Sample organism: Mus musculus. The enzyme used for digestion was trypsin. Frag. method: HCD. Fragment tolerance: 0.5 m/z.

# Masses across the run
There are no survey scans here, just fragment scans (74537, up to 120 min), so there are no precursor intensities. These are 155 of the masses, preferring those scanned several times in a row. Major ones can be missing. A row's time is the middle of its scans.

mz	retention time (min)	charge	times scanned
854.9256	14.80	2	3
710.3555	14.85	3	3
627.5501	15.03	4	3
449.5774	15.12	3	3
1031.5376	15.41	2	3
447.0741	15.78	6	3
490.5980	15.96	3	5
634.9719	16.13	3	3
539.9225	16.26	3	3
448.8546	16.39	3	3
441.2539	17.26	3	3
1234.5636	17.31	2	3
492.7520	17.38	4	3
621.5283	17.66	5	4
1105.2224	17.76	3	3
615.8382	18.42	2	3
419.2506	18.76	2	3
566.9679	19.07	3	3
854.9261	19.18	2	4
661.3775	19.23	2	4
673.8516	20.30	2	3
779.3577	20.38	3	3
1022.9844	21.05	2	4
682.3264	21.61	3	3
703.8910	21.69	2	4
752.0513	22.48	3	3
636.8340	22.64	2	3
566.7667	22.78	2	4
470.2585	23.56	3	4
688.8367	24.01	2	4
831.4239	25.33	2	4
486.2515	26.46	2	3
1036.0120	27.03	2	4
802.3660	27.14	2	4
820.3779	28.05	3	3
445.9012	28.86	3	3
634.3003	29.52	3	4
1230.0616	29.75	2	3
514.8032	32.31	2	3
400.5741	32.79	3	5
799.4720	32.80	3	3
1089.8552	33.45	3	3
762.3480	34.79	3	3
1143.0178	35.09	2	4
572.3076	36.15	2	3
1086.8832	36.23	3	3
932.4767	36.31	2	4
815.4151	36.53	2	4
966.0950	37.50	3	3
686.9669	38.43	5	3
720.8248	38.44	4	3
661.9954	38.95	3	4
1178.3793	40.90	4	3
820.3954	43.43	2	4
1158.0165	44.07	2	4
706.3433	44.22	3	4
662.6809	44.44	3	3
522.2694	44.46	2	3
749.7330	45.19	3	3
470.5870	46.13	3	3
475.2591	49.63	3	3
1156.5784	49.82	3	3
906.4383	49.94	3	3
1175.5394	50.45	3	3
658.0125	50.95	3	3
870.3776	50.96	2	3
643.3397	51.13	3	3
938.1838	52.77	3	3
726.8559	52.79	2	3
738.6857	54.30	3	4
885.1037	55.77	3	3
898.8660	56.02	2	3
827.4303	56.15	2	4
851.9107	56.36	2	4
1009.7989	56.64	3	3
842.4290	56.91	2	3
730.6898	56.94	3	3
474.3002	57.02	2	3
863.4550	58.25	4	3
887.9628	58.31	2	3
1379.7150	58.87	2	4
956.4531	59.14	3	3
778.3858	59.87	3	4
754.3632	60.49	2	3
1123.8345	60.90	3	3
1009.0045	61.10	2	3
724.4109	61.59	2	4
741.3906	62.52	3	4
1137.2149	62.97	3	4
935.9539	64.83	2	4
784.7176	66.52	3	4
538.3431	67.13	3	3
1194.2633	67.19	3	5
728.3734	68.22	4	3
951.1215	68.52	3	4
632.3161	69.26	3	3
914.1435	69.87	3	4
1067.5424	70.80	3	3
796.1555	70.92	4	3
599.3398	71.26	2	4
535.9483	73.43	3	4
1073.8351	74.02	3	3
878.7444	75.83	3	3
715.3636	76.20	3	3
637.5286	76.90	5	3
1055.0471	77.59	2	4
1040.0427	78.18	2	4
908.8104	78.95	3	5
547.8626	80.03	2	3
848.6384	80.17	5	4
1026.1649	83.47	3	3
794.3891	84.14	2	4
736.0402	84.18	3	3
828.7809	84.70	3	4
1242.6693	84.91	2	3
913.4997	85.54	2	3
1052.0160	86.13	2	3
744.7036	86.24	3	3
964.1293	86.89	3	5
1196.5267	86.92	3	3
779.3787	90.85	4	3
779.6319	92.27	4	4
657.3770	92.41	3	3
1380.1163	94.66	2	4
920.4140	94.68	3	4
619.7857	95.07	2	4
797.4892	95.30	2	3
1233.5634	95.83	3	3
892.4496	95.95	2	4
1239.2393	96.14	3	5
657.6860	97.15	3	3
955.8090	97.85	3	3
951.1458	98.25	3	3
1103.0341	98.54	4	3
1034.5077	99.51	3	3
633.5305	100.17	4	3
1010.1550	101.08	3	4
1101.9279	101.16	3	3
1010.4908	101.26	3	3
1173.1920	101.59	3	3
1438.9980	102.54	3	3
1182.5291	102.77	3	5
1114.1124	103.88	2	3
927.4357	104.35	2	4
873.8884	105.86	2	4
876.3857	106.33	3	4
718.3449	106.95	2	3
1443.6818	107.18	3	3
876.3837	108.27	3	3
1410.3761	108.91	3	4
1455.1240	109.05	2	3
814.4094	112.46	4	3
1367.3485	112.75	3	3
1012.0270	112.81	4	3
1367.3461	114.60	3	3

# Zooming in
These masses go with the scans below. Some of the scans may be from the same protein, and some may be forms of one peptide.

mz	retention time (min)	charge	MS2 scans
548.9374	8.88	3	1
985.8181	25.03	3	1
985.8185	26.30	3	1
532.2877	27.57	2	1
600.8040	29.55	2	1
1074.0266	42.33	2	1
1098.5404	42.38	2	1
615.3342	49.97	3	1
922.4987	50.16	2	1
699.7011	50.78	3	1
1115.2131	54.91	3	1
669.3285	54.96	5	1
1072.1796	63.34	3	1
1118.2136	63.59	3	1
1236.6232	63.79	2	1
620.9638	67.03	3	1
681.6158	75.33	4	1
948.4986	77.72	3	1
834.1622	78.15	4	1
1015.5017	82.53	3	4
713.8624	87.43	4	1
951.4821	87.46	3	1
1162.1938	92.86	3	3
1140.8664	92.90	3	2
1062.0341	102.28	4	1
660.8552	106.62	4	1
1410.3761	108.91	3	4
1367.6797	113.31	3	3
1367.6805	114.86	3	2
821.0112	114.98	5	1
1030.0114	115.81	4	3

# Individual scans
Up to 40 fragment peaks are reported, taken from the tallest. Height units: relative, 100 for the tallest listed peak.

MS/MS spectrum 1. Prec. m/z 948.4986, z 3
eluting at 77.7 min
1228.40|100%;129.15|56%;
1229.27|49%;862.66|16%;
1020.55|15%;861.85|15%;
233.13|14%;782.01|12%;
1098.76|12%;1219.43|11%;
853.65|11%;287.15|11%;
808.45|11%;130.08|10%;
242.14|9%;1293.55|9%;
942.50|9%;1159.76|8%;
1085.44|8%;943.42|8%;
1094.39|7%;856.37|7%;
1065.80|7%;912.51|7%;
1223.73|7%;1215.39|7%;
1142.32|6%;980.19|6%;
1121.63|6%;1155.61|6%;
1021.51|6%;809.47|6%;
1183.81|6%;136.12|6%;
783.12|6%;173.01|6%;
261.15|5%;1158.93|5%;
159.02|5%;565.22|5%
Top hit: FLKPVELRLPHCASMTPDGWSFALK
Confidence: strong
Protein: Zona occludens protein 1 (Tjp1, B9EHJ3)
Assignments:
ion	m/z
y1-H2O	129.15
Imm-W	159.02
a2	233.13
y2-H2O	242.14
b2	261.15
y5	565.22
y7	808.45
b15 2+ or y23 3+	861.85
b16 2+	912.51
parent-H2O 3+	942.50
y9	1020.55
y9 isotope	1021.51
y19 2+	1065.80
y10	1121.63
b21 2+	1183.81
y22-H2O 2+ or y22-NH3 2+	1219.43
y22 2+	1228.40

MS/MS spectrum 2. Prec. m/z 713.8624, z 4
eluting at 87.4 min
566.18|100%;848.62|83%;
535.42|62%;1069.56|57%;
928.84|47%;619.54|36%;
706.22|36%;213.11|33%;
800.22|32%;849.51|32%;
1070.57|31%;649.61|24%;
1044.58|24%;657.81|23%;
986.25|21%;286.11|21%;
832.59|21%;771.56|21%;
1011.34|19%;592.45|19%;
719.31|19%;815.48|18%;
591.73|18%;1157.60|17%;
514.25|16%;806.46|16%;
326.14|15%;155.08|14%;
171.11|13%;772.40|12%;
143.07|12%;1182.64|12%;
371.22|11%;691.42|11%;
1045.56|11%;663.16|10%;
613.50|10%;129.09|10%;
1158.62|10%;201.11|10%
Top hit: EKLSNFLPDLPGMIDLPGSHDNSSLR
Confidence: very strong
Protein: Mediator of RNA polymerase II transcription subunit 19 (Med19, Q8C1S0)
Assignments:
ion	m/z
b3	371.22
y10 2+	535.42
y16 3+	566.18
y12 2+	649.61
y6	691.42
y13 2+	706.22
b6	719.31
y14 2+	771.56
y15 2+	800.22
b7-NH3	815.48
b7	832.59
y16 2+	848.62
y19 2+	1011.34
b9	1044.58
b9 isotope	1045.56
y10	1069.56
y10 isotope	1070.57
b10	1157.60
b10 isotope	1158.62
y11	1182.64

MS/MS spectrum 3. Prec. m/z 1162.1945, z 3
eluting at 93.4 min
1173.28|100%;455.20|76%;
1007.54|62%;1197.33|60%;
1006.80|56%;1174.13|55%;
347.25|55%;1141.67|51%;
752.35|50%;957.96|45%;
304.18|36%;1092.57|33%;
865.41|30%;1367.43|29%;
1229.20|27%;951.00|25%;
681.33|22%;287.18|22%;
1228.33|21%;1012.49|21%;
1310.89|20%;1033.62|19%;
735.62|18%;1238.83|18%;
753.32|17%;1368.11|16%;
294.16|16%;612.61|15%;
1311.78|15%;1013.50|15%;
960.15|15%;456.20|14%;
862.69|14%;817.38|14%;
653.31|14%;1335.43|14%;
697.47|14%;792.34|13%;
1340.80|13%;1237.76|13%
Top hit: FRC(triox)PEALFQPSFLGMESCGIHETTFNSIM(ox)K
Confidence: weak
Protein: Actin, cytoplasmic 1 (Actb, P60710) (or a close relative), if the peptide is right
Assignments:
ion	m/z
b2-NH3	287.18
y2	294.16
b2	304.18
b3	455.20
b3 isotope	456.20
y10 2+	612.61
a5	653.31
b5	681.33
y12 2+	697.47
b6	752.35
b6 isotope	753.32
b7	865.41
y17 2+	951.00
b25 3+	960.15
y18 2+	1007.54
b8	1012.49
b8 isotope	1013.50
y21 2+	1173.28
y22-H2O 2+	1228.33
y23 2+	1310.89
y24 2+	1367.43

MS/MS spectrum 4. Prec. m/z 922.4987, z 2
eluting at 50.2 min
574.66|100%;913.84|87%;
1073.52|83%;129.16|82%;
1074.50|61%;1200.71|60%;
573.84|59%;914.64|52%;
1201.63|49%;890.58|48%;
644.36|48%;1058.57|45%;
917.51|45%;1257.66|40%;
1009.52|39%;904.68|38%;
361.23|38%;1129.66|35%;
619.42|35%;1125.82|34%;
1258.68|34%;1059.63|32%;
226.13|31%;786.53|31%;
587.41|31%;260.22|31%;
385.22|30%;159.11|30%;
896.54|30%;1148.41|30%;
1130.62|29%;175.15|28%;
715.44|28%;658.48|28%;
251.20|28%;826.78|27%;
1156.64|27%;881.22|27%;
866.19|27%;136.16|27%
Top hit: IRDSFPTLQAAGPETKL
Confidence: very strong
Protein: StAR-related lipid transfer protein 8 (Stard8, Q8K031)
Assignments:
ion	m/z
y2	260.22
y3	361.23
b3	385.22
y5	587.41
b5	619.42
y6	644.36
y7	715.44
y8	786.53
y16 2+	866.19
y9-H2O	896.54
parent-H2O 2+	913.84
b9	1058.57
b9 isotope	1059.63
b10	1129.66
b10 isotope	1130.62
b11	1200.71
b11 isotope	1201.63
b12	1257.66
b12 isotope	1258.68

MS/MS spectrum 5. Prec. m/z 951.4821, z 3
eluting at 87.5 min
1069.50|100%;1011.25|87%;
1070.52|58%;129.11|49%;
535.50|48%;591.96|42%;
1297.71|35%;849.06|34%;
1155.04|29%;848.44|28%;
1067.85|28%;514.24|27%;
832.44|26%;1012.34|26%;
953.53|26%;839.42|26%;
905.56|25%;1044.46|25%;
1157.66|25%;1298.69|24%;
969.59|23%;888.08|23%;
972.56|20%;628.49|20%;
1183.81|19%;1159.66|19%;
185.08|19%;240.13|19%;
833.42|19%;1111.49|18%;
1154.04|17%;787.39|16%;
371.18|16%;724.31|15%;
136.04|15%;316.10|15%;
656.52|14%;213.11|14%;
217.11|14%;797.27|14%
Same neutral mass as scan 2, at another charge and at about the same time. The peaks in common include scan 2's b3, b7, b9, b10, y10, y10 2+, y16 2+ and y19 2+.
Top hit: EKLSNFLPDLPGMIDLPGSHDNSSLR
Confidence: strong
Protein: Mediator of RNA polymerase II transcription subunit 19 (Med19, Q8C1S0)
Assignments:
ion	m/z
b2-H2O	240.13
b3	371.18
y10 2+	535.50
y11 2+	591.96
b12 2+	656.52
b7	832.44
y16-H2O 2+	839.42
y16 2+	848.44
y18-H2O 2+	953.53
b18 2+	969.59
y9	972.56
y19 2+	1011.25
b9	1044.46
y20 2+	1067.85
y10	1069.50
y10 isotope	1070.52
b10	1157.66
y12	1297.71
y12 isotope	1298.69

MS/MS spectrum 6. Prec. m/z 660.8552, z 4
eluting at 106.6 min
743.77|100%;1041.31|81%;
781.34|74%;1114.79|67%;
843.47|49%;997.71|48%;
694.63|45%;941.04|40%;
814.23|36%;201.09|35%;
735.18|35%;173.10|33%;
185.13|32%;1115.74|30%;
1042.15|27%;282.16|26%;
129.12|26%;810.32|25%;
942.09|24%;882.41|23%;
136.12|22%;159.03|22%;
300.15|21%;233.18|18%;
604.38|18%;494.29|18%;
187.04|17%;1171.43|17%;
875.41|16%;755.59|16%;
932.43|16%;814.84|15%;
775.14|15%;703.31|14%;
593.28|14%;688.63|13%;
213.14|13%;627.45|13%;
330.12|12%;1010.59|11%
Top hit: ISVIFSLEELKEIEKDCAVYVGR
Confidence: very strong
Protein: Gamma-tubulin complex component 6 (Tubgcp6, G5E8P0)
Assignments:
ion	m/z
Imm-Y	136.12
a2	173.10
b2	201.09
b3-H2O	282.16
b3	300.15
y4	494.29
y5	593.28
y18 3+ or b12 2+	694.63
y19 3+	743.77
y13 2+	755.59
y20 3+	781.34
y21 3+	814.23
y22 3+	843.47
y8	882.41
y16-NH3 2+ or y16-H2O 2+	932.43
y16 2+	941.04
y17 2+	997.71
y9	1010.59
y18 2+	1041.31
y19 2+	1114.79
y20 2+	1171.43

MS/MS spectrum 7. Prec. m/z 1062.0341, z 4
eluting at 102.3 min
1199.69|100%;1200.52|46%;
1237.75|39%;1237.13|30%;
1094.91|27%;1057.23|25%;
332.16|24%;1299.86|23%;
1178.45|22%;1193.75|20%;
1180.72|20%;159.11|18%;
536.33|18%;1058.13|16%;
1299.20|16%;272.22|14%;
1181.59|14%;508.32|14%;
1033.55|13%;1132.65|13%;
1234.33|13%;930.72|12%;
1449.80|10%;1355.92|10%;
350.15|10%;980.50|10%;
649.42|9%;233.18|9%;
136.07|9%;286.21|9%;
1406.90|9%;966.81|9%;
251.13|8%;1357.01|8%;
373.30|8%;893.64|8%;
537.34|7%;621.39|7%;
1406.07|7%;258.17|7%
Top hit: YSVWIGGSILASLSTFQQM(ox)WISKQEYDESGPSIVHRK isolated at M+1
Confidence: moderate
Competing matches: YSVWIGGSILASLSTFQ(deam)QM(ox)WISKQEYDESGPSIVHRK (very weak); YSVWIGGSILASLSTFQQ(deam)M(ox)WISKQEYDESGPSIVHRK (very weak); YSVWIGGSILASLSTFQQM(ox)WISKQ(deam)EYDESGPSIVHRK (very weak)
Protein: Actin, cytoplasmic 1 (Actb, P60710) (or a close relative)
Assignments, assuming the first:
ion	m/z
Imm-Y	136.07
Imm-W	159.11
b2-H2O	233.18
b2	251.13
y2-NH3	286.21
b3-H2O	332.16
b3	350.15
a4	508.32
b4	536.33
b4 isotope	537.34
a5	621.39
b5	649.42
y8	893.64
y16 2+	930.72
y24 3+	966.81
y9	980.50
y26 3+	1033.55
y28 3+	1094.91
y29 3+	1132.65
y32 3+	1199.69
y34 3+	1299.20
y23 2+	1406.07

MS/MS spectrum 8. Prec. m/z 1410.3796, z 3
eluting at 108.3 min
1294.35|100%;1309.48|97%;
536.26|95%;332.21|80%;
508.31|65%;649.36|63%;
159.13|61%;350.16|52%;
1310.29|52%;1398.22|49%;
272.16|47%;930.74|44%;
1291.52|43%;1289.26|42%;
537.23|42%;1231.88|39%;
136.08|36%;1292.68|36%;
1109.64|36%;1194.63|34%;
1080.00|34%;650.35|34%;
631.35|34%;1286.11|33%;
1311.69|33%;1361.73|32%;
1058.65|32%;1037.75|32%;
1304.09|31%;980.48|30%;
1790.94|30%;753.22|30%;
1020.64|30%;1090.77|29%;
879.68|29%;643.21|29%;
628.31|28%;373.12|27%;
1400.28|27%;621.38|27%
Top hit: YSVWIGGSILASLSTFQQMWISKQEYDESGPSIVHRK isolated at M+1
Confidence: very weak
Competing matches: YSVWIGGSILASLSTFQ(deam)QMWISKQEYDESGPSIVHRK (very weak); YSVWIGGSILASLSTFQQ(deam)MWISKQEYDESGPSIVHRK (very weak)
Protein: Actin, cytoplasmic 1 (Actb, P60710) (or a close relative), if the peptide is right
Assignments, assuming the first:
ion	m/z
Imm-Y	136.08
Imm-W	159.13
b3-H2O	332.21
b3	350.16
b4	536.26
b4 isotope	537.23
a5	621.38
b5-H2O	631.35
b5	649.36
b5 isotope	650.35
y16 2+	930.74
y9	980.48
b10-H2O	1058.65
y18 2+	1080.00
y10	1109.64
y33 3+	1231.88
b35 3+	1309.48
b36 3+	1361.73

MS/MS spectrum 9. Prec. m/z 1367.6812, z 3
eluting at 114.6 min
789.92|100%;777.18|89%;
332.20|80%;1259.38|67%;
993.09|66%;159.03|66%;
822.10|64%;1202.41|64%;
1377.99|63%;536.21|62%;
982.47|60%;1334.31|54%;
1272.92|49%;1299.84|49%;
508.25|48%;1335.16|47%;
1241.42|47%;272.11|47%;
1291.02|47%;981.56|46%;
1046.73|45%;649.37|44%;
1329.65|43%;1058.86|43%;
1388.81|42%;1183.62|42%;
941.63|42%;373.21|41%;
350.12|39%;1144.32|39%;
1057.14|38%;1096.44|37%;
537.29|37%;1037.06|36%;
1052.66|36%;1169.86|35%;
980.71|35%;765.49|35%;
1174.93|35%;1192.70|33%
Top hit: YSVWIGGSILASLSTFQQMWISKQEYDESGPSIVHR isolated at M+1
Confidence: weak
Protein: Actin, cytoplasmic 1 (Actb, P60710) (or a close relative), if the peptide is right
Assignments:
ion	m/z
Imm-W	159.03
b3-H2O	332.20
b3	350.12
b4	536.21
b5	649.37
y7	765.49
y9	981.56
y27 3+	1046.73
y10	1096.44
y11	1259.38
y12	1388.81

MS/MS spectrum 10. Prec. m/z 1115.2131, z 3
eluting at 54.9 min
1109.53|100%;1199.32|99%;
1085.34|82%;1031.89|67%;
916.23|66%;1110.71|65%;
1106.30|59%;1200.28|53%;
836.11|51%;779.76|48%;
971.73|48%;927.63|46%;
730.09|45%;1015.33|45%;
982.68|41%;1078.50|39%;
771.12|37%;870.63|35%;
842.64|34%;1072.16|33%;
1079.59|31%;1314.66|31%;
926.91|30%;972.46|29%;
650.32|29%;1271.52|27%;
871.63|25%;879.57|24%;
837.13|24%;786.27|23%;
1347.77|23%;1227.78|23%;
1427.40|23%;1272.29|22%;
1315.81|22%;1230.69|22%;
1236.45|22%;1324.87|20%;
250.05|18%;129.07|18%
Top hit: SGSFRDPTDDVHGSVLSLASSASSTYSSQIRK isolated at M+1
Confidence: strong
Protein: a variant or close relative of Neuron navigator 1 (Nav1, Q8CH77)
Assignments:
ion	m/z
y1-H2O	129.07
b6	650.32
b14 2+ or b22 3+	730.09
b15 2+	779.76
b16 2+	836.11
b17-H2O 2+	870.63
b17 2+	879.57
b18-H2O 2+	926.91
b19 2+	971.73
y8	982.68
y20 2+ or b20 2+	1015.33
b10	1078.50
b10 isotope	1079.59
y11	1227.78
y12 or b12	1314.66

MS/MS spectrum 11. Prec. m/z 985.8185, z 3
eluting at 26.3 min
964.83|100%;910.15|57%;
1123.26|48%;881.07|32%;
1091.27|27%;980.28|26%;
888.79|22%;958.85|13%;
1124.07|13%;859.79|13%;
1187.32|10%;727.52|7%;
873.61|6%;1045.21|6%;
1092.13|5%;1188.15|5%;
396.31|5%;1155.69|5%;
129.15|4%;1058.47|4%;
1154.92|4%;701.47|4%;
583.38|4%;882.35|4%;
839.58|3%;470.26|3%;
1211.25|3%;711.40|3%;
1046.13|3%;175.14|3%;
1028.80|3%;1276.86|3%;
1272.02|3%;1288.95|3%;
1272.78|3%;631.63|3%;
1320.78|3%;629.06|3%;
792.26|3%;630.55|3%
Top hit: IDSPGLKPASQQVYRKEPYSEEM(ox)MR
Confidence: weak
Competing matches: IDSPGLKPASQQVYRKEPYSEEMM(ox)R (weak)
These differ only in where the modification sits.
Protein: Zona occludens protein 1 (Tjp1, B9EHJ3)
Assignments, assuming the first:
ion	m/z
y1	175.14
b5	470.26
b6	583.38
y22 3+	881.07
y23 3+	910.15
parent-H2O 3+	980.28
y8	1058.47
y18 2+ or b20 2+	1123.26
y19 2+ or y9	1187.32
y21 2+	1272.02
y22 2+	1320.78

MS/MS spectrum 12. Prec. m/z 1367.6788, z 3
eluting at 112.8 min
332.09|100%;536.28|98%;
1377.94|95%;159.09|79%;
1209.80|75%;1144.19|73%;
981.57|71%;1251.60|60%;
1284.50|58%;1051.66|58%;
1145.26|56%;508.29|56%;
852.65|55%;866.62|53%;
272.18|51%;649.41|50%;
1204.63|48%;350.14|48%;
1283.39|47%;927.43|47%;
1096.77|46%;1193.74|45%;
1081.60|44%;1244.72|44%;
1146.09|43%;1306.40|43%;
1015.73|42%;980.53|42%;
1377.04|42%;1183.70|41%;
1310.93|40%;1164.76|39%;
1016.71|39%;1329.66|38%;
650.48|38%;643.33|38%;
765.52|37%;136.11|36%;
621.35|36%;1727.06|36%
Top hit: YSVWIGGSILASLSTFQQMWISKQEYDESGPSIVHR isolated at M+1
Confidence: moderate
Competing matches: YSVWIGGSILASLSTFQQ(deam)MWISKQEYDESGPSIVHR (very weak)
Protein: Actin, cytoplasmic 1 (Actb, P60710) (or a close relative), if the peptide is right
Assignments, assuming the first:
ion	m/z
Imm-Y	136.11
Imm-W	159.09
b3	350.14
b4	536.28
b5	649.41
y7	765.52
y8	852.65
y15 2+	866.62
y9	981.57
y18 2+	1081.60
y10	1096.77
y20 2+	1209.80
y21 2+	1283.39
y23 2+	1377.04

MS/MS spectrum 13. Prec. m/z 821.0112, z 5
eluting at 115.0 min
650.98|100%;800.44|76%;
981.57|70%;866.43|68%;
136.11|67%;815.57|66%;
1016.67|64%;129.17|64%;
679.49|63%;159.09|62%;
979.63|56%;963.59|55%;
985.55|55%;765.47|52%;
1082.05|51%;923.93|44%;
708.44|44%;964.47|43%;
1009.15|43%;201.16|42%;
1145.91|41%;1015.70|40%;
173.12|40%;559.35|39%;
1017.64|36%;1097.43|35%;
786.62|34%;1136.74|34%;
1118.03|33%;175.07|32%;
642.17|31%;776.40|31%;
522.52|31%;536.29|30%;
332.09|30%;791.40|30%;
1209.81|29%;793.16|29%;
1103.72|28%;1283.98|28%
Top hit: YSVWIGGSILASLSTFQQMWISKQEYDESGPSIVHR isolated at M+1
Confidence: weak
Competing matches: YSVWIGGSILASLSTFQQMWISKQ(deam)EYDESGPSIVHR (very weak)
The extra dalton could be deamidation or an isotope peak.
Protein: Actin, cytoplasmic 1 (Actb, P60710) (or a close relative), if the peptide is right
Assignments, assuming the first:
ion	m/z
Imm-Y	136.11
Imm-W	159.09
y1	175.07
b3-H2O	332.09
b4	536.29
y6	708.44
y7	765.47
y15 2+	866.43
b9	963.59
b9 isotope	964.47
y9	981.57
y25 3+	985.55
y26 3+	1009.15
y19 2+	1145.91
y20 2+	1209.81
b23-H2O 2+ or y34 3+	1283.98

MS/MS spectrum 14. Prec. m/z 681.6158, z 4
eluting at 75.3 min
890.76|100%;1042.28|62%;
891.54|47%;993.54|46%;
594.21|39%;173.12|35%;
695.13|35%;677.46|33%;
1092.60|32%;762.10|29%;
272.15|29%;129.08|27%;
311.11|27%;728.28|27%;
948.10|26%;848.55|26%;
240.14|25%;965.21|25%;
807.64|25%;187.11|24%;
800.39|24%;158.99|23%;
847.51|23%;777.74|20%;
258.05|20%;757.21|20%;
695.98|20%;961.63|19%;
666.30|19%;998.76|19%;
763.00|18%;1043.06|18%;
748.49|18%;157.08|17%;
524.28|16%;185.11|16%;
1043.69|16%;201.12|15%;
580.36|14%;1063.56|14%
Top hit: QQALTVSTDPEHRFELALQLGELK
Confidence: strong
Protein: Coatomer subunit beta' (Copb2, O55029)
Assignments:
ion	m/z
y1-H2O or b2 2+	129.08
b2-NH3	240.14
b3-NH3	311.11
b5-H2O	524.28
y15 3+	594.21
y17 3+	666.30
parent-H2O 4+	677.46
y18 3+	695.13
b7 or y19 3+	728.28
y20 3+	762.10
y13 2+	777.74
y7	800.39
y15 2+	890.76
y16 2+	948.10
y17 2+	998.76
y18 2+	1042.28

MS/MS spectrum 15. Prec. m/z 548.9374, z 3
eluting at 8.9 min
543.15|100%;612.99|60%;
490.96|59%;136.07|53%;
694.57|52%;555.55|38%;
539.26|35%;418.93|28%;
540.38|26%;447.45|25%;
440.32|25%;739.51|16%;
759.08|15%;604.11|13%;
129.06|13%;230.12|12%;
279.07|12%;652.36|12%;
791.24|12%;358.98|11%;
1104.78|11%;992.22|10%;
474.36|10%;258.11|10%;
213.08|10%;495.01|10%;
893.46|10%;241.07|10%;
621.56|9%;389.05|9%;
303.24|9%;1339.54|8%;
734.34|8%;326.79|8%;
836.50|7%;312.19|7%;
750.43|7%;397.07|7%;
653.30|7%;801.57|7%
Top hit: QEYDESGPSIVHRK
Confidence: very strong
Protein: Actin, cytoplasmic 1 (Actb, P60710) (or a close relative)
Assignments:
ion	m/z
y1-H2O	129.06
Imm-Y	136.07
a2	230.12
b2-NH3	241.07
b2	258.11
y2	303.24
y5 2+	326.79
y7 2+	418.93
y3	440.32
y8 2+	447.45
y9 2+	490.96
y4	539.26
parent-H2O 3+	543.15
y10 2+	555.55
y11 2+	612.99
y5	652.36
y12 2+	694.57
b6-H2O	734.34
y6	739.51
y13 2+	759.08
b7-H2O	791.24
y7	836.50
y8	893.46

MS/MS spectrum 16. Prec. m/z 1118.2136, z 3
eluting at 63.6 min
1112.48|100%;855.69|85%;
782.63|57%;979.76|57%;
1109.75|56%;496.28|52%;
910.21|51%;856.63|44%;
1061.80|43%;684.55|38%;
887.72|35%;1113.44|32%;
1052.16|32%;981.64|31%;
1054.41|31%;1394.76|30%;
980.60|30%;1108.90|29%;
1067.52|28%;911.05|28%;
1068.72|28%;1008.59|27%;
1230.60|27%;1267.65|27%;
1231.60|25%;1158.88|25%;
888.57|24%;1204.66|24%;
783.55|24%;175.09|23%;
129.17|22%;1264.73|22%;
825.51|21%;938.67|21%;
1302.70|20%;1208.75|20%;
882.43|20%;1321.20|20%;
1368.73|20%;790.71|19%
Top hit: AEETRYPQQYQPSPLPVHYELLTDGYTR isolated at M+1
Confidence: weak
Competing matches: AEETRYPQ(deam)QYQPSPLPVHYELLTDGYTR (very weak); AEETRYPQQ(deam)YQPSPLPVHYELLTDGYTR (very weak)
Protein: Putative RNA-binding protein 15B (Rbm15b, Q6PHZ5), if the peptide is right
Assignments, assuming the first:
ion	m/z
y1	175.09
y4	496.28
y11 2+	684.55
y13 2+	782.63
y7	825.51
y15 2+	887.72
y8	938.67
y17 2+	979.76
y25 3+	1008.59
b18 2+	1061.80
y9	1067.52
y10	1230.60
y10 isotope	1231.60
b11	1394.76

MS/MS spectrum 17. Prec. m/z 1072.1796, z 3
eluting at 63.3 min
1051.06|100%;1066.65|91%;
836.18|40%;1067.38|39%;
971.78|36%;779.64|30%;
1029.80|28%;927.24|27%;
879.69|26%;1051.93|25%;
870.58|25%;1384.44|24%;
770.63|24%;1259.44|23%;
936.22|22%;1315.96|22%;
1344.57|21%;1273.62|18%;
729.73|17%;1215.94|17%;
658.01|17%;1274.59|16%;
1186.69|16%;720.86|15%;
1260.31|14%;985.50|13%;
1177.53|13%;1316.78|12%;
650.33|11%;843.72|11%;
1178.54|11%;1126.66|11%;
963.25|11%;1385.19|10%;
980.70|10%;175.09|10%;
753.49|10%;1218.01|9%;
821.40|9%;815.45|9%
Top hit: SGSFRDPTDDVHGSVLSLASSASSTYSSQIR
Confidence: strong
Protein: a variant or close relative of Neuron navigator 1 (Nav1, Q8CH77)
Assignments:
ion	m/z
y1	175.09
b6	650.33
b12 2+	658.01
y6	753.49
b15-H2O 2+	770.63
b15 2+	779.64
b16 2+	836.18
b17 2+	879.69
b18-H2O 2+	927.24
b18 2+	936.22
b9 or b19-NH3 2+	963.25
b19 2+	971.78
y22 2+	1126.66
b11	1177.53
b11 isotope	1178.54
y11	1186.69
y12	1273.62
y12 isotope	1274.59
y13	1344.57

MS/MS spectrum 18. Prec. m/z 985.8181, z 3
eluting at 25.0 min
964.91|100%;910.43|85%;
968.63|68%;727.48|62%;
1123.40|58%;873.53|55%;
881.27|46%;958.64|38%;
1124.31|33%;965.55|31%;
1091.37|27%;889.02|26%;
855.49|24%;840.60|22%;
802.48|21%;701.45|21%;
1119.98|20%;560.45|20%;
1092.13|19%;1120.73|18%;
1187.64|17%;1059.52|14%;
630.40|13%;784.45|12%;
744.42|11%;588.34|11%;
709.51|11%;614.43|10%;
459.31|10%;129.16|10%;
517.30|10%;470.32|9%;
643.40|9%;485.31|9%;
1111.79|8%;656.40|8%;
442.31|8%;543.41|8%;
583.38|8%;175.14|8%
Top hit: IDSPGLKPASQQVYRKEPYSEEM(ox)MR
Confidence: very weak
Competing matches: IDSPGLKPASQQVYRKEPYSEEMM(ox)R (very weak)
These differ only in where the modification sits.
Protein: Zona occludens protein 1 (Tjp1, B9EHJ3), if the peptide is right
Assignments, assuming the first:
ion	m/z
y1	175.14
a5	442.31
b5	470.32
b6	583.38
y22 3+	881.27
b20 2+ or y18 2+	1123.40

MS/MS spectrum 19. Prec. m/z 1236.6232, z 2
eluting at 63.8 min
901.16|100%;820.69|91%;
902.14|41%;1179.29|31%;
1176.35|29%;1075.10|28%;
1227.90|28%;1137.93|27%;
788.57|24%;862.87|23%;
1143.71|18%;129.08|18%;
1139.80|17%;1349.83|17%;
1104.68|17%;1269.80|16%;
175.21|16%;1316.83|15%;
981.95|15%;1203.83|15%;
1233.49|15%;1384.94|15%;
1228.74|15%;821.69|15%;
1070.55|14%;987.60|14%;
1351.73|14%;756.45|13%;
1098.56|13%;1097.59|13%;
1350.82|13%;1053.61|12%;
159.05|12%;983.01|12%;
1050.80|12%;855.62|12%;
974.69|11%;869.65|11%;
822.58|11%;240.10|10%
Top hit: DKGVLQDGEDVLVNVNMVDKER
Confidence: strong
Protein: U4/U6.U5 tri-snRNP-associated protein 1 (Sart1, Q9Z315)
Assignments:
ion	m/z
y1	175.21
b7	756.45
y9	1104.68
y21 2+	1179.29
y10	1203.83
parent-H2O 2+	1227.90
b12	1269.80
y11	1316.83
b13-NH3	1351.73

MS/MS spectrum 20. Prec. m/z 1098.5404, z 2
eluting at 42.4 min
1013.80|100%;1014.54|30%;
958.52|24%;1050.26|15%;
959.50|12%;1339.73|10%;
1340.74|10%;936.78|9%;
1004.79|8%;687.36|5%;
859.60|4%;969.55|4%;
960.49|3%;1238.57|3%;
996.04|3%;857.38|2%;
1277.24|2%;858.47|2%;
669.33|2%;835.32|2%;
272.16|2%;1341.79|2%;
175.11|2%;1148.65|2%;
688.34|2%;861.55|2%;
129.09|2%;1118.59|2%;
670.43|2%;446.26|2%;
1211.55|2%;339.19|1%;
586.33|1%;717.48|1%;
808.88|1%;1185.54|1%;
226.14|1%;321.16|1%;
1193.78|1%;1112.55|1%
Top hit: VAPGPSSGCTPGQVPGSSALSSPR
Confidence: strong
Protein: Neuron navigator 1 (Nav1, Q8CH77)
Assignments:
ion	m/z
y1	175.11
y2	272.16
y4	446.26
y7	717.48
y18-H2O 2+	835.32
b10	857.38
y20 2+	936.78
y10	958.52
y10 isotope	959.50
y22-H2O 2+	1004.79
y22 2+	1013.80
b14	1238.57
y14	1339.73
y14 isotope	1340.74

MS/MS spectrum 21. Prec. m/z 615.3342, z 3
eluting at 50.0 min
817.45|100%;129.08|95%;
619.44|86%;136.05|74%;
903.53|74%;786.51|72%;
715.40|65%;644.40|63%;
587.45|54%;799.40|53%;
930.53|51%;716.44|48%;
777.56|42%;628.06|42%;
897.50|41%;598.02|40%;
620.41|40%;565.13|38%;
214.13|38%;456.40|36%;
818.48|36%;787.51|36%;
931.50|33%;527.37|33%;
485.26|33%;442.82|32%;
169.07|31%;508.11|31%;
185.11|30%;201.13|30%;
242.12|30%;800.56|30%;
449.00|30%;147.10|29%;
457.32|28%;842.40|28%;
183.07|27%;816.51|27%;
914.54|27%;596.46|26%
The same neutral mass as scan 4, in a different charge state and at about the same time. Recurring here: that scan's b5, y5, y6, y7 and y8.
Top hit: IRDSFPTLQAAGPETKL
Confidence: very strong
Protein: StAR-related lipid transfer protein 8 (Stard8, Q8K031)
Assignments:
ion	m/z
a2 or y2-H2O	242.12
y9-H2O 2+	449.00
y11 2+	565.13
y5	587.45
b5	619.44
b5 isotope	620.41
y6	644.40
y7	715.40
y8	786.51
y8 isotope	787.51
b7	817.45
b7 isotope	818.48
y9	914.54
b8	930.53
b8 isotope	931.50

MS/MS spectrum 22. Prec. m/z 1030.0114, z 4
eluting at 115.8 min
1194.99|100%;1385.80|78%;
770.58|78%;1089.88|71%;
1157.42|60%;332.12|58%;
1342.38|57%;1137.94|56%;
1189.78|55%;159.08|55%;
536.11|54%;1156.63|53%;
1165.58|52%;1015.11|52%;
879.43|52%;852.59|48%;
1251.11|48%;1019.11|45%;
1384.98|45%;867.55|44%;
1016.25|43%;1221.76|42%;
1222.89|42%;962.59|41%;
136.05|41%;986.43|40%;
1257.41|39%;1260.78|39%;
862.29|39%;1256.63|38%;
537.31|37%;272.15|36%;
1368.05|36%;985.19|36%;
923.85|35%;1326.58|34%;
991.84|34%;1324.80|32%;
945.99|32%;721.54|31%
Top hit: YSVWIGGSILASLSTFQQM(ox)WISKQEYDESGPSIVHR isolated at M+1
Confidence: weak
Competing matches: YSVWIGGSILASLSTFQQM(ox)WISKQ(deam)EYDESGPSIVHR (very weak)
The extra dalton could be deamidation or an isotope peak.
Protein: Actin, cytoplasmic 1 (Actb, P60710) (or a close relative), if the peptide is right
Assignments, assuming the first:
ion	m/z
Imm-Y	136.05
Imm-W	159.08
b4	536.11
y8	852.59
y23 3+	923.85
y18 2+ or y28 3+	1089.88
y30 3+	1137.94
y31 3+	1156.63
y33 3+	1256.63
y23 2+	1384.98

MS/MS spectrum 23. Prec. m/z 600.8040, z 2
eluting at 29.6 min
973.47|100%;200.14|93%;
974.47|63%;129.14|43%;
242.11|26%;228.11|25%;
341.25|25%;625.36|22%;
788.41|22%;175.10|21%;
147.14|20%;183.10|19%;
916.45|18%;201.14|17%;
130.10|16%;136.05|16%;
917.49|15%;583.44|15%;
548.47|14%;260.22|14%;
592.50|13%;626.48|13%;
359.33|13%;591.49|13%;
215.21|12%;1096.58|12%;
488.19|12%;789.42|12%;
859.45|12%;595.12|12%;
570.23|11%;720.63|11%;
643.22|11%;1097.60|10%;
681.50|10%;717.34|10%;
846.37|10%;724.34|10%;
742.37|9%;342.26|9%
Top hit: NLGGAYSVTYR
Confidence: very strong
Protein: Band 4.1-like protein 4B (Epb41l4b, Q9JMC8)
Assignments:
ion	m/z
Imm-Y	136.05
y1	175.10
a2	200.14
b2	228.11
y5	625.36
y6	788.41
y6 isotope	789.42
b9-NH3	846.37
y7	859.45
y8	916.45
y9	973.47
y9 isotope	974.47

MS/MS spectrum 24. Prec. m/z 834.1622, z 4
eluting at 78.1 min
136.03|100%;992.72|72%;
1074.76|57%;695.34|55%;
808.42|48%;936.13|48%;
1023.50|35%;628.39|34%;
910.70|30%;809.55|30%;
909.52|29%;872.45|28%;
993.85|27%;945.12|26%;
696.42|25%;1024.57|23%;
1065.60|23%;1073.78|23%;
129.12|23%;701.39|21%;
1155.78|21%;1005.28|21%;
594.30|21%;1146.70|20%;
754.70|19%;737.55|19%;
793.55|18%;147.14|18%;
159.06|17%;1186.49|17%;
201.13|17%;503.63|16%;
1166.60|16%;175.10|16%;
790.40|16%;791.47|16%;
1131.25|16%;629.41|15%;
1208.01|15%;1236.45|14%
Top hit: ENSKELPPFWEQRNDLYYNTITNFSVK isolated at M+1
Confidence: strong
Protein: Helicase-like transcription factor (Hltf, Q6PCN7)
Assignments:
ion	m/z
y1-H2O	129.12
Imm-Y	136.03
y1	147.14
Imm-W	159.06
y5	594.30
y6	695.34
y6 isotope	696.42
b6	701.39
y7-H2O	790.40
y7	808.42
y7 isotope	809.55
y8	909.52
b15 2+	936.13
b16 2+	992.72
y9	1023.50
y9 isotope	1024.57
b18 2+	1155.78
y10	1186.49

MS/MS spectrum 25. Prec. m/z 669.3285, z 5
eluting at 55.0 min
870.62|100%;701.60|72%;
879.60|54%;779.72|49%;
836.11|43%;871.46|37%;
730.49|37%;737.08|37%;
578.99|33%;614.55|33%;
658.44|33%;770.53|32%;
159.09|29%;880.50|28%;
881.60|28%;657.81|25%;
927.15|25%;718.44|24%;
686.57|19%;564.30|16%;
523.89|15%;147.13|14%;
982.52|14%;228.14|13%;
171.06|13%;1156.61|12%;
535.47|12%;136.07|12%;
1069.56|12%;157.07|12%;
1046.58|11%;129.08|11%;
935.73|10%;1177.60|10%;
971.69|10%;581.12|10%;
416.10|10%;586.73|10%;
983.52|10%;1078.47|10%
Against scan 17, the neutral mass is about 128.09 Da heavier. The peaks in common include scan 17's b11, b15 2+, b16 2+, b17 2+ and b19 2+.
Top hit: SGSFRDPTDDVHGSVLSLASSASSTYSSQIRK
Confidence: very strong
Protein: a variant or close relative of Neuron navigator 1 (Nav1, Q8CH77)
Assignments:
ion	m/z
y1-H2O	129.08
Imm-Y	136.07
y1	147.13
y9 2+ or b5	535.47
y10 2+	578.99
b17 3+	586.73
y11 2+	614.55
b12 2+ or y12 2+	657.81
b13 2+	686.57
y13 2+	701.60
y6	718.44
y14 2+	737.08
b15 2+	779.72
b16 2+	836.11
b17-H2O 2+	870.62
b17 2+	879.60
b18-H2O 2+	927.15
b19 2+	971.69
y8	982.52
y8 isotope	983.52
y9	1069.56
b10	1078.47
y10	1156.61
b11	1177.60

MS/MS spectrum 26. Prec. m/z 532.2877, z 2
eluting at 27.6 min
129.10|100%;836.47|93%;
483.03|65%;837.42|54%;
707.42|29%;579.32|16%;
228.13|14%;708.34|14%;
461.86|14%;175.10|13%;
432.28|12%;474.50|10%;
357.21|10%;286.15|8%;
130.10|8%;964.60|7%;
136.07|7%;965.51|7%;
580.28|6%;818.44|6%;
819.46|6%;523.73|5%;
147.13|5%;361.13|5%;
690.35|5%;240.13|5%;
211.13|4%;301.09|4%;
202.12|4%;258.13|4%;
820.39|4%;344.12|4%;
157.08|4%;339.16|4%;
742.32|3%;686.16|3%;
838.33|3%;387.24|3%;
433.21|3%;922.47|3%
Top hit: QVEKAFWR
Confidence: very strong
Protein: Zinc finger protein 952 (Zfp952, B0V2W4)
Assignments:
ion	m/z
y1-H2O	157.08
y1	175.10
b2-NH3	211.13
b2	228.13
b3-H2O	339.16
y2-NH3	344.12
b3	357.21
y2	361.13
y4	579.32
y4 isotope	580.28
y5-NH3	690.35
y5	707.42
y5 isotope	708.34
y6-H2O	818.44
y6	836.47
y6 isotope	837.42

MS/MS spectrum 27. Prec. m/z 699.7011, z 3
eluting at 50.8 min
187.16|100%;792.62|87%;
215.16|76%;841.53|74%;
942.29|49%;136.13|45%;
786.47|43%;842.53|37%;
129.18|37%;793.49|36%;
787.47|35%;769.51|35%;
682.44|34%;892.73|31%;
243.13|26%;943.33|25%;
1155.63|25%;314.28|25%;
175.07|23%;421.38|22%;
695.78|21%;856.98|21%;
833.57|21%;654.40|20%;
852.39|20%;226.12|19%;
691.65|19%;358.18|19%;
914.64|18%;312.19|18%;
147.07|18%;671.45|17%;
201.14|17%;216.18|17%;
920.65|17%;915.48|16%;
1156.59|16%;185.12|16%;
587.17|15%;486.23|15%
Top hit: TLVAEPSMLGSGIPEEKGPGK
Confidence: strong
Protein: Gamma-tubulin complex component 6 (Tubgcp6, G5E8P0)
Assignments:
ion	m/z
y1-H2O	129.18
y1	147.07
a2	187.16
b2	215.16
b3	314.28
y4	358.18
y8 2+	421.38
y5	486.23
y16 2+	792.62
y8	841.53
y8 isotope	842.53
y17 2+	856.98
y18 2+	892.73
y19 2+	942.29
y12	1155.63
y12 isotope	1156.59

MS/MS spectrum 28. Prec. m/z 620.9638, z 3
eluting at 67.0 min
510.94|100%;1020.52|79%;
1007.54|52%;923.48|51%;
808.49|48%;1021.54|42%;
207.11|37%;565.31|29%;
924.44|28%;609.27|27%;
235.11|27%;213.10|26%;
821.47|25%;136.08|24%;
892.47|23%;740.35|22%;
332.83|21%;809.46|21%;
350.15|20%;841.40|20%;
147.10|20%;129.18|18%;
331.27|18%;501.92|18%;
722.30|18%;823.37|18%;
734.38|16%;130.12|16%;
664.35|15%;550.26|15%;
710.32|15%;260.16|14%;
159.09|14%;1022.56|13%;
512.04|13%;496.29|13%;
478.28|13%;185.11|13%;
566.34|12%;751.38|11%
Against scan 1, this peptide measures about 982.60 Da lighter. The peaks in common include that scan's y5, y7 and y9.
Top hit: LPHCASMTPDGWSFALK
Confidence: very strong
Protein: Zona occludens protein 1 (Tjp1, B9EHJ3)
Assignments:
ion	m/z
y1-H2O	129.18
y1	147.10
Imm-W	159.09
y2	260.16
y3	331.27
y4	478.28
y9-H2O 2+	501.92
y9 2+	510.94
y5	565.31
y5 isotope	566.34
b6	609.27
b7-H2O	722.30
y6-NH3	734.38
b7	740.35
y6	751.38
y7	808.49
y7 isotope	809.46
b8-H2O	823.37
b8	841.40
y8	923.48
y8 isotope	924.44
y9	1020.52
y9 isotope	1021.54

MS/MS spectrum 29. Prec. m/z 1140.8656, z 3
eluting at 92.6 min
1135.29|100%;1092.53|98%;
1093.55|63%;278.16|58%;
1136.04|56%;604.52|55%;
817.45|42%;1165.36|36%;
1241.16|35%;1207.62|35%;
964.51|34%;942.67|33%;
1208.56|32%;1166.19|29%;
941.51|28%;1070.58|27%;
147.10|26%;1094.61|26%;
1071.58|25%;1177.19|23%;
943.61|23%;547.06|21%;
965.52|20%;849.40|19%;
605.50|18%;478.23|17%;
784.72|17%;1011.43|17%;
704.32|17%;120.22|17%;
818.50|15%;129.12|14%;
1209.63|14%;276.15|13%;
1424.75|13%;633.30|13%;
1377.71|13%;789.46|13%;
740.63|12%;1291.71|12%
Top hit: FRCPEALFQPSFLGMESCGIHETTFNSIMK
Confidence: very strong
Protein: Actin, cytoplasmic 1 (Actb, P60710) (or a close relative)
Assignments:
ion	m/z
y1-H2O	129.12
y1	147.10
a2	276.15
y2	278.16
y4	478.23
b9 2+	547.06
y10 2+	604.52
b5	633.30
b6	704.32
b21 3+ or y14 2+	784.72
a7	789.46
b7	817.45
b7 isotope	818.50
y8	941.51
y17 2+	942.67
b8	964.51
b8 isotope	965.52
y9	1070.58
b9	1092.53
b9 isotope	1093.55
parent-H2O 3+	1135.29
y21 2+	1165.36
y10	1207.62
y10 isotope	1208.56
y12	1377.71

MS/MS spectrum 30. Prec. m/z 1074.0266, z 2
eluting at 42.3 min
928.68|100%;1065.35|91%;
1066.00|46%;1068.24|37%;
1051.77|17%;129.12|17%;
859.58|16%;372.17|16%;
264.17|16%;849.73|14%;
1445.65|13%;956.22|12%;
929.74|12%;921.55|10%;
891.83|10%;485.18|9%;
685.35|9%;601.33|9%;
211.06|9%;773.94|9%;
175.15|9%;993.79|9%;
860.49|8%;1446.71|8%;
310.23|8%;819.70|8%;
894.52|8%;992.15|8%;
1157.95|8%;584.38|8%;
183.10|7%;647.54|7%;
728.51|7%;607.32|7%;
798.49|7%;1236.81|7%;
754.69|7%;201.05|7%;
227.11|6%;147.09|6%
Top hit: QYPLVTPNEERNVMEEAK
Confidence: strong
Protein: Coatomer subunit beta' (Copb2, O55029)
Assignments:
ion	m/z
y1-H2O	129.12
y1	147.09
y2-NH3	201.05
a2	264.17
b3-NH3	372.17
b4-NH3	485.18
b5-NH3	584.38
b5	601.33
y5	607.32
b6-NH3	685.35
y13 2+	773.94
y16 2+	928.68
parent-H2O 2+	1065.35
parent-NH3 2+	1066.00
y12	1445.65
y12 isotope	1446.71

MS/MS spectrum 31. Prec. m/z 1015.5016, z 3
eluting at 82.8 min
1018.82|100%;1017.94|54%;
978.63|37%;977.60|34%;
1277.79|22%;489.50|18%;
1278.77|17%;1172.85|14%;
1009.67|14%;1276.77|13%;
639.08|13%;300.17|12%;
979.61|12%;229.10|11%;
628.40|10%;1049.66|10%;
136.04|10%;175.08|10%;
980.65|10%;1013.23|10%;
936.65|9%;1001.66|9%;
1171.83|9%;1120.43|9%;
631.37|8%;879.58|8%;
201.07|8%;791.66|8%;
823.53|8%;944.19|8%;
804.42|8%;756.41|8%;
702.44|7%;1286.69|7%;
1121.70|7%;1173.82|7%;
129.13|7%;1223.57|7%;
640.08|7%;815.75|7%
Top hit: HLDSRPGPCPPQLGLALAQLACCCMHRR isolated at M+1
Confidence: moderate
Protein: Interleukin-1 receptor-associated kinase 1 (Irak1, Q62406), if the peptide is right
Assignments:
ion	m/z
y1	175.08
y4 2+	300.17
y5	702.44
b24 3+	815.75
y15 2+	823.53
y17 2+	944.19
b22 2+	1120.43
b23 2+	1171.83
b24 2+	1223.57

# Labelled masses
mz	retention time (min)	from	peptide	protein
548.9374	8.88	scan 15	QEYDESGPSIVHRK	Actb (or a close relative)
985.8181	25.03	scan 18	IDSPGLKPASQQVYRKEPYSEEM(ox)MR (only a guess)	Tjp1, if the peptide is right
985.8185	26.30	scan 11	IDSPGLKPASQQVYRKEPYSEEM(ox)MR (site uncertain)	Tjp1
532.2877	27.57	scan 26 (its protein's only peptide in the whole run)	QVEKAFWR	Zfp952 (rests on one peptide)
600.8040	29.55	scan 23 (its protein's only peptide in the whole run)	NLGGAYSVTYR	Epb41l4b (rests on one peptide)
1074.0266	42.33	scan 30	QYPLVTPNEERNVMEEAK	Copb2
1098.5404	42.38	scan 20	VAPGPSSGCTPGQVPGSSALSSPR	Nav1
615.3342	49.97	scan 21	IRDSFPTLQAAGPETKL	Stard8
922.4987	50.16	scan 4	IRDSFPTLQAAGPETKL	Stard8
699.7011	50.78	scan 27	TLVAEPSMLGSGIPEEKGPGK	Tubgcp6
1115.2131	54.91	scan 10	SGSFRDPTDDVHGSVLSLASSASSTYSSQIRK isolated at M+1	a variant or close relative of Nav1
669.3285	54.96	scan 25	SGSFRDPTDDVHGSVLSLASSASSTYSSQIRK	a variant or close relative of Nav1
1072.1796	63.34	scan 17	SGSFRDPTDDVHGSVLSLASSASSTYSSQIR	a variant or close relative of Nav1
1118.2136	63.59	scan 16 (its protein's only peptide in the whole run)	AEETRYPQQYQPSPLPVHYELLTDGYTR isolated at M+1 (only a guess)	Rbm15b, if the peptide is right (rests on one peptide)
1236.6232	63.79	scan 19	DKGVLQDGEDVLVNVNMVDKER	Sart1
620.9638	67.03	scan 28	LPHCASMTPDGWSFALK	Tjp1
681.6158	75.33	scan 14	QQALTVSTDPEHRFELALQLGELK	Copb2
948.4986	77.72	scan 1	FLKPVELRLPHCASMTPDGWSFALK	Tjp1
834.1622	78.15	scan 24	ENSKELPPFWEQRNDLYYNTITNFSVK isolated at M+1	Hltf
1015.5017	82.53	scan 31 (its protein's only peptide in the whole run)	HLDSRPGPCPPQLGLALAQLACCCMHRR isolated at M+1 (uncertain)	Irak1, if the peptide is right (rests on one peptide)
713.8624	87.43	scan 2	EKLSNFLPDLPGMIDLPGSHDNSSLR	Med19
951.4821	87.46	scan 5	EKLSNFLPDLPGMIDLPGSHDNSSLR	Med19
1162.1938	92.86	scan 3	FRC(triox)PEALFQPSFLGMESCGIHETTFNSIM(ox)K (only a guess)	Actb (or a close relative), if the peptide is right
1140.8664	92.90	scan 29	FRCPEALFQPSFLGMESCGIHETTFNSIMK	Actb (or a close relative)
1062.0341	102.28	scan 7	YSVWIGGSILASLSTFQQM(ox)WISKQEYDESGPSIVHRK isolated at M+1 (modification uncertain)	Actb (or a close relative)
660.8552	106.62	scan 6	ISVIFSLEELKEIEKDCAVYVGR	Tubgcp6
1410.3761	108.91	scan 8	YSVWIGGSILASLSTFQQMWISKQEYDESGPSIVHRK isolated at M+1 (only a guess)	Actb (or a close relative), if the peptide is right
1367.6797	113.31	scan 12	YSVWIGGSILASLSTFQQMWISKQEYDESGPSIVHR isolated at M+1 (uncertain)	Actb (or a close relative), if the peptide is right
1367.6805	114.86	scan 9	YSVWIGGSILASLSTFQQMWISKQEYDESGPSIVHR isolated at M+1 (uncertain)	Actb (or a close relative), if the peptide is right
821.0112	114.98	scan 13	YSVWIGGSILASLSTFQQMWISKQEYDESGPSIVHR isolated at M+1 (uncertain)	Actb (or a close relative), if the peptide is right
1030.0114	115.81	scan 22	YSVWIGGSILASLSTFQQM(ox)WISKQEYDESGPSIVHR isolated at M+1 (uncertain)	Actb (or a close relative), if the peptide is right

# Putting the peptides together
- Scans 1, 11 and 28: 3 peptides of Zona occludens protein 1 (Tjp1, B9EHJ3). These scans cover residues 910-934 and 1624-1648 of its 1685 residues. Scan 18 may belong here too.
- Scans 6 and 27: 2 peptides of Gamma-tubulin complex component 6 (Tubgcp6, G5E8P0). These scans cover residues 623-645 and 1301-1321 of its 1769 residues.
- Scans 7, 15 and 29: 3 peptides of Actin, cytoplasmic 1 (Actb, P60710). These scans cover residues 255-284 and 337-373 of its 375 residues. Each could also come from a close relative. Scans 3, 8, 9, 12, 13 and 22 may belong here too.
- Scans 10, 17, 20 and 25: 3 peptides of Neuron navigator 1 (Nav1, Q8CH77) or of its close relatives.
- Scans 14 and 30: 2 peptides of Coatomer subunit beta' (Copb2, O55029). These scans cover residues 632-655 and 823-840 of its 905 residues.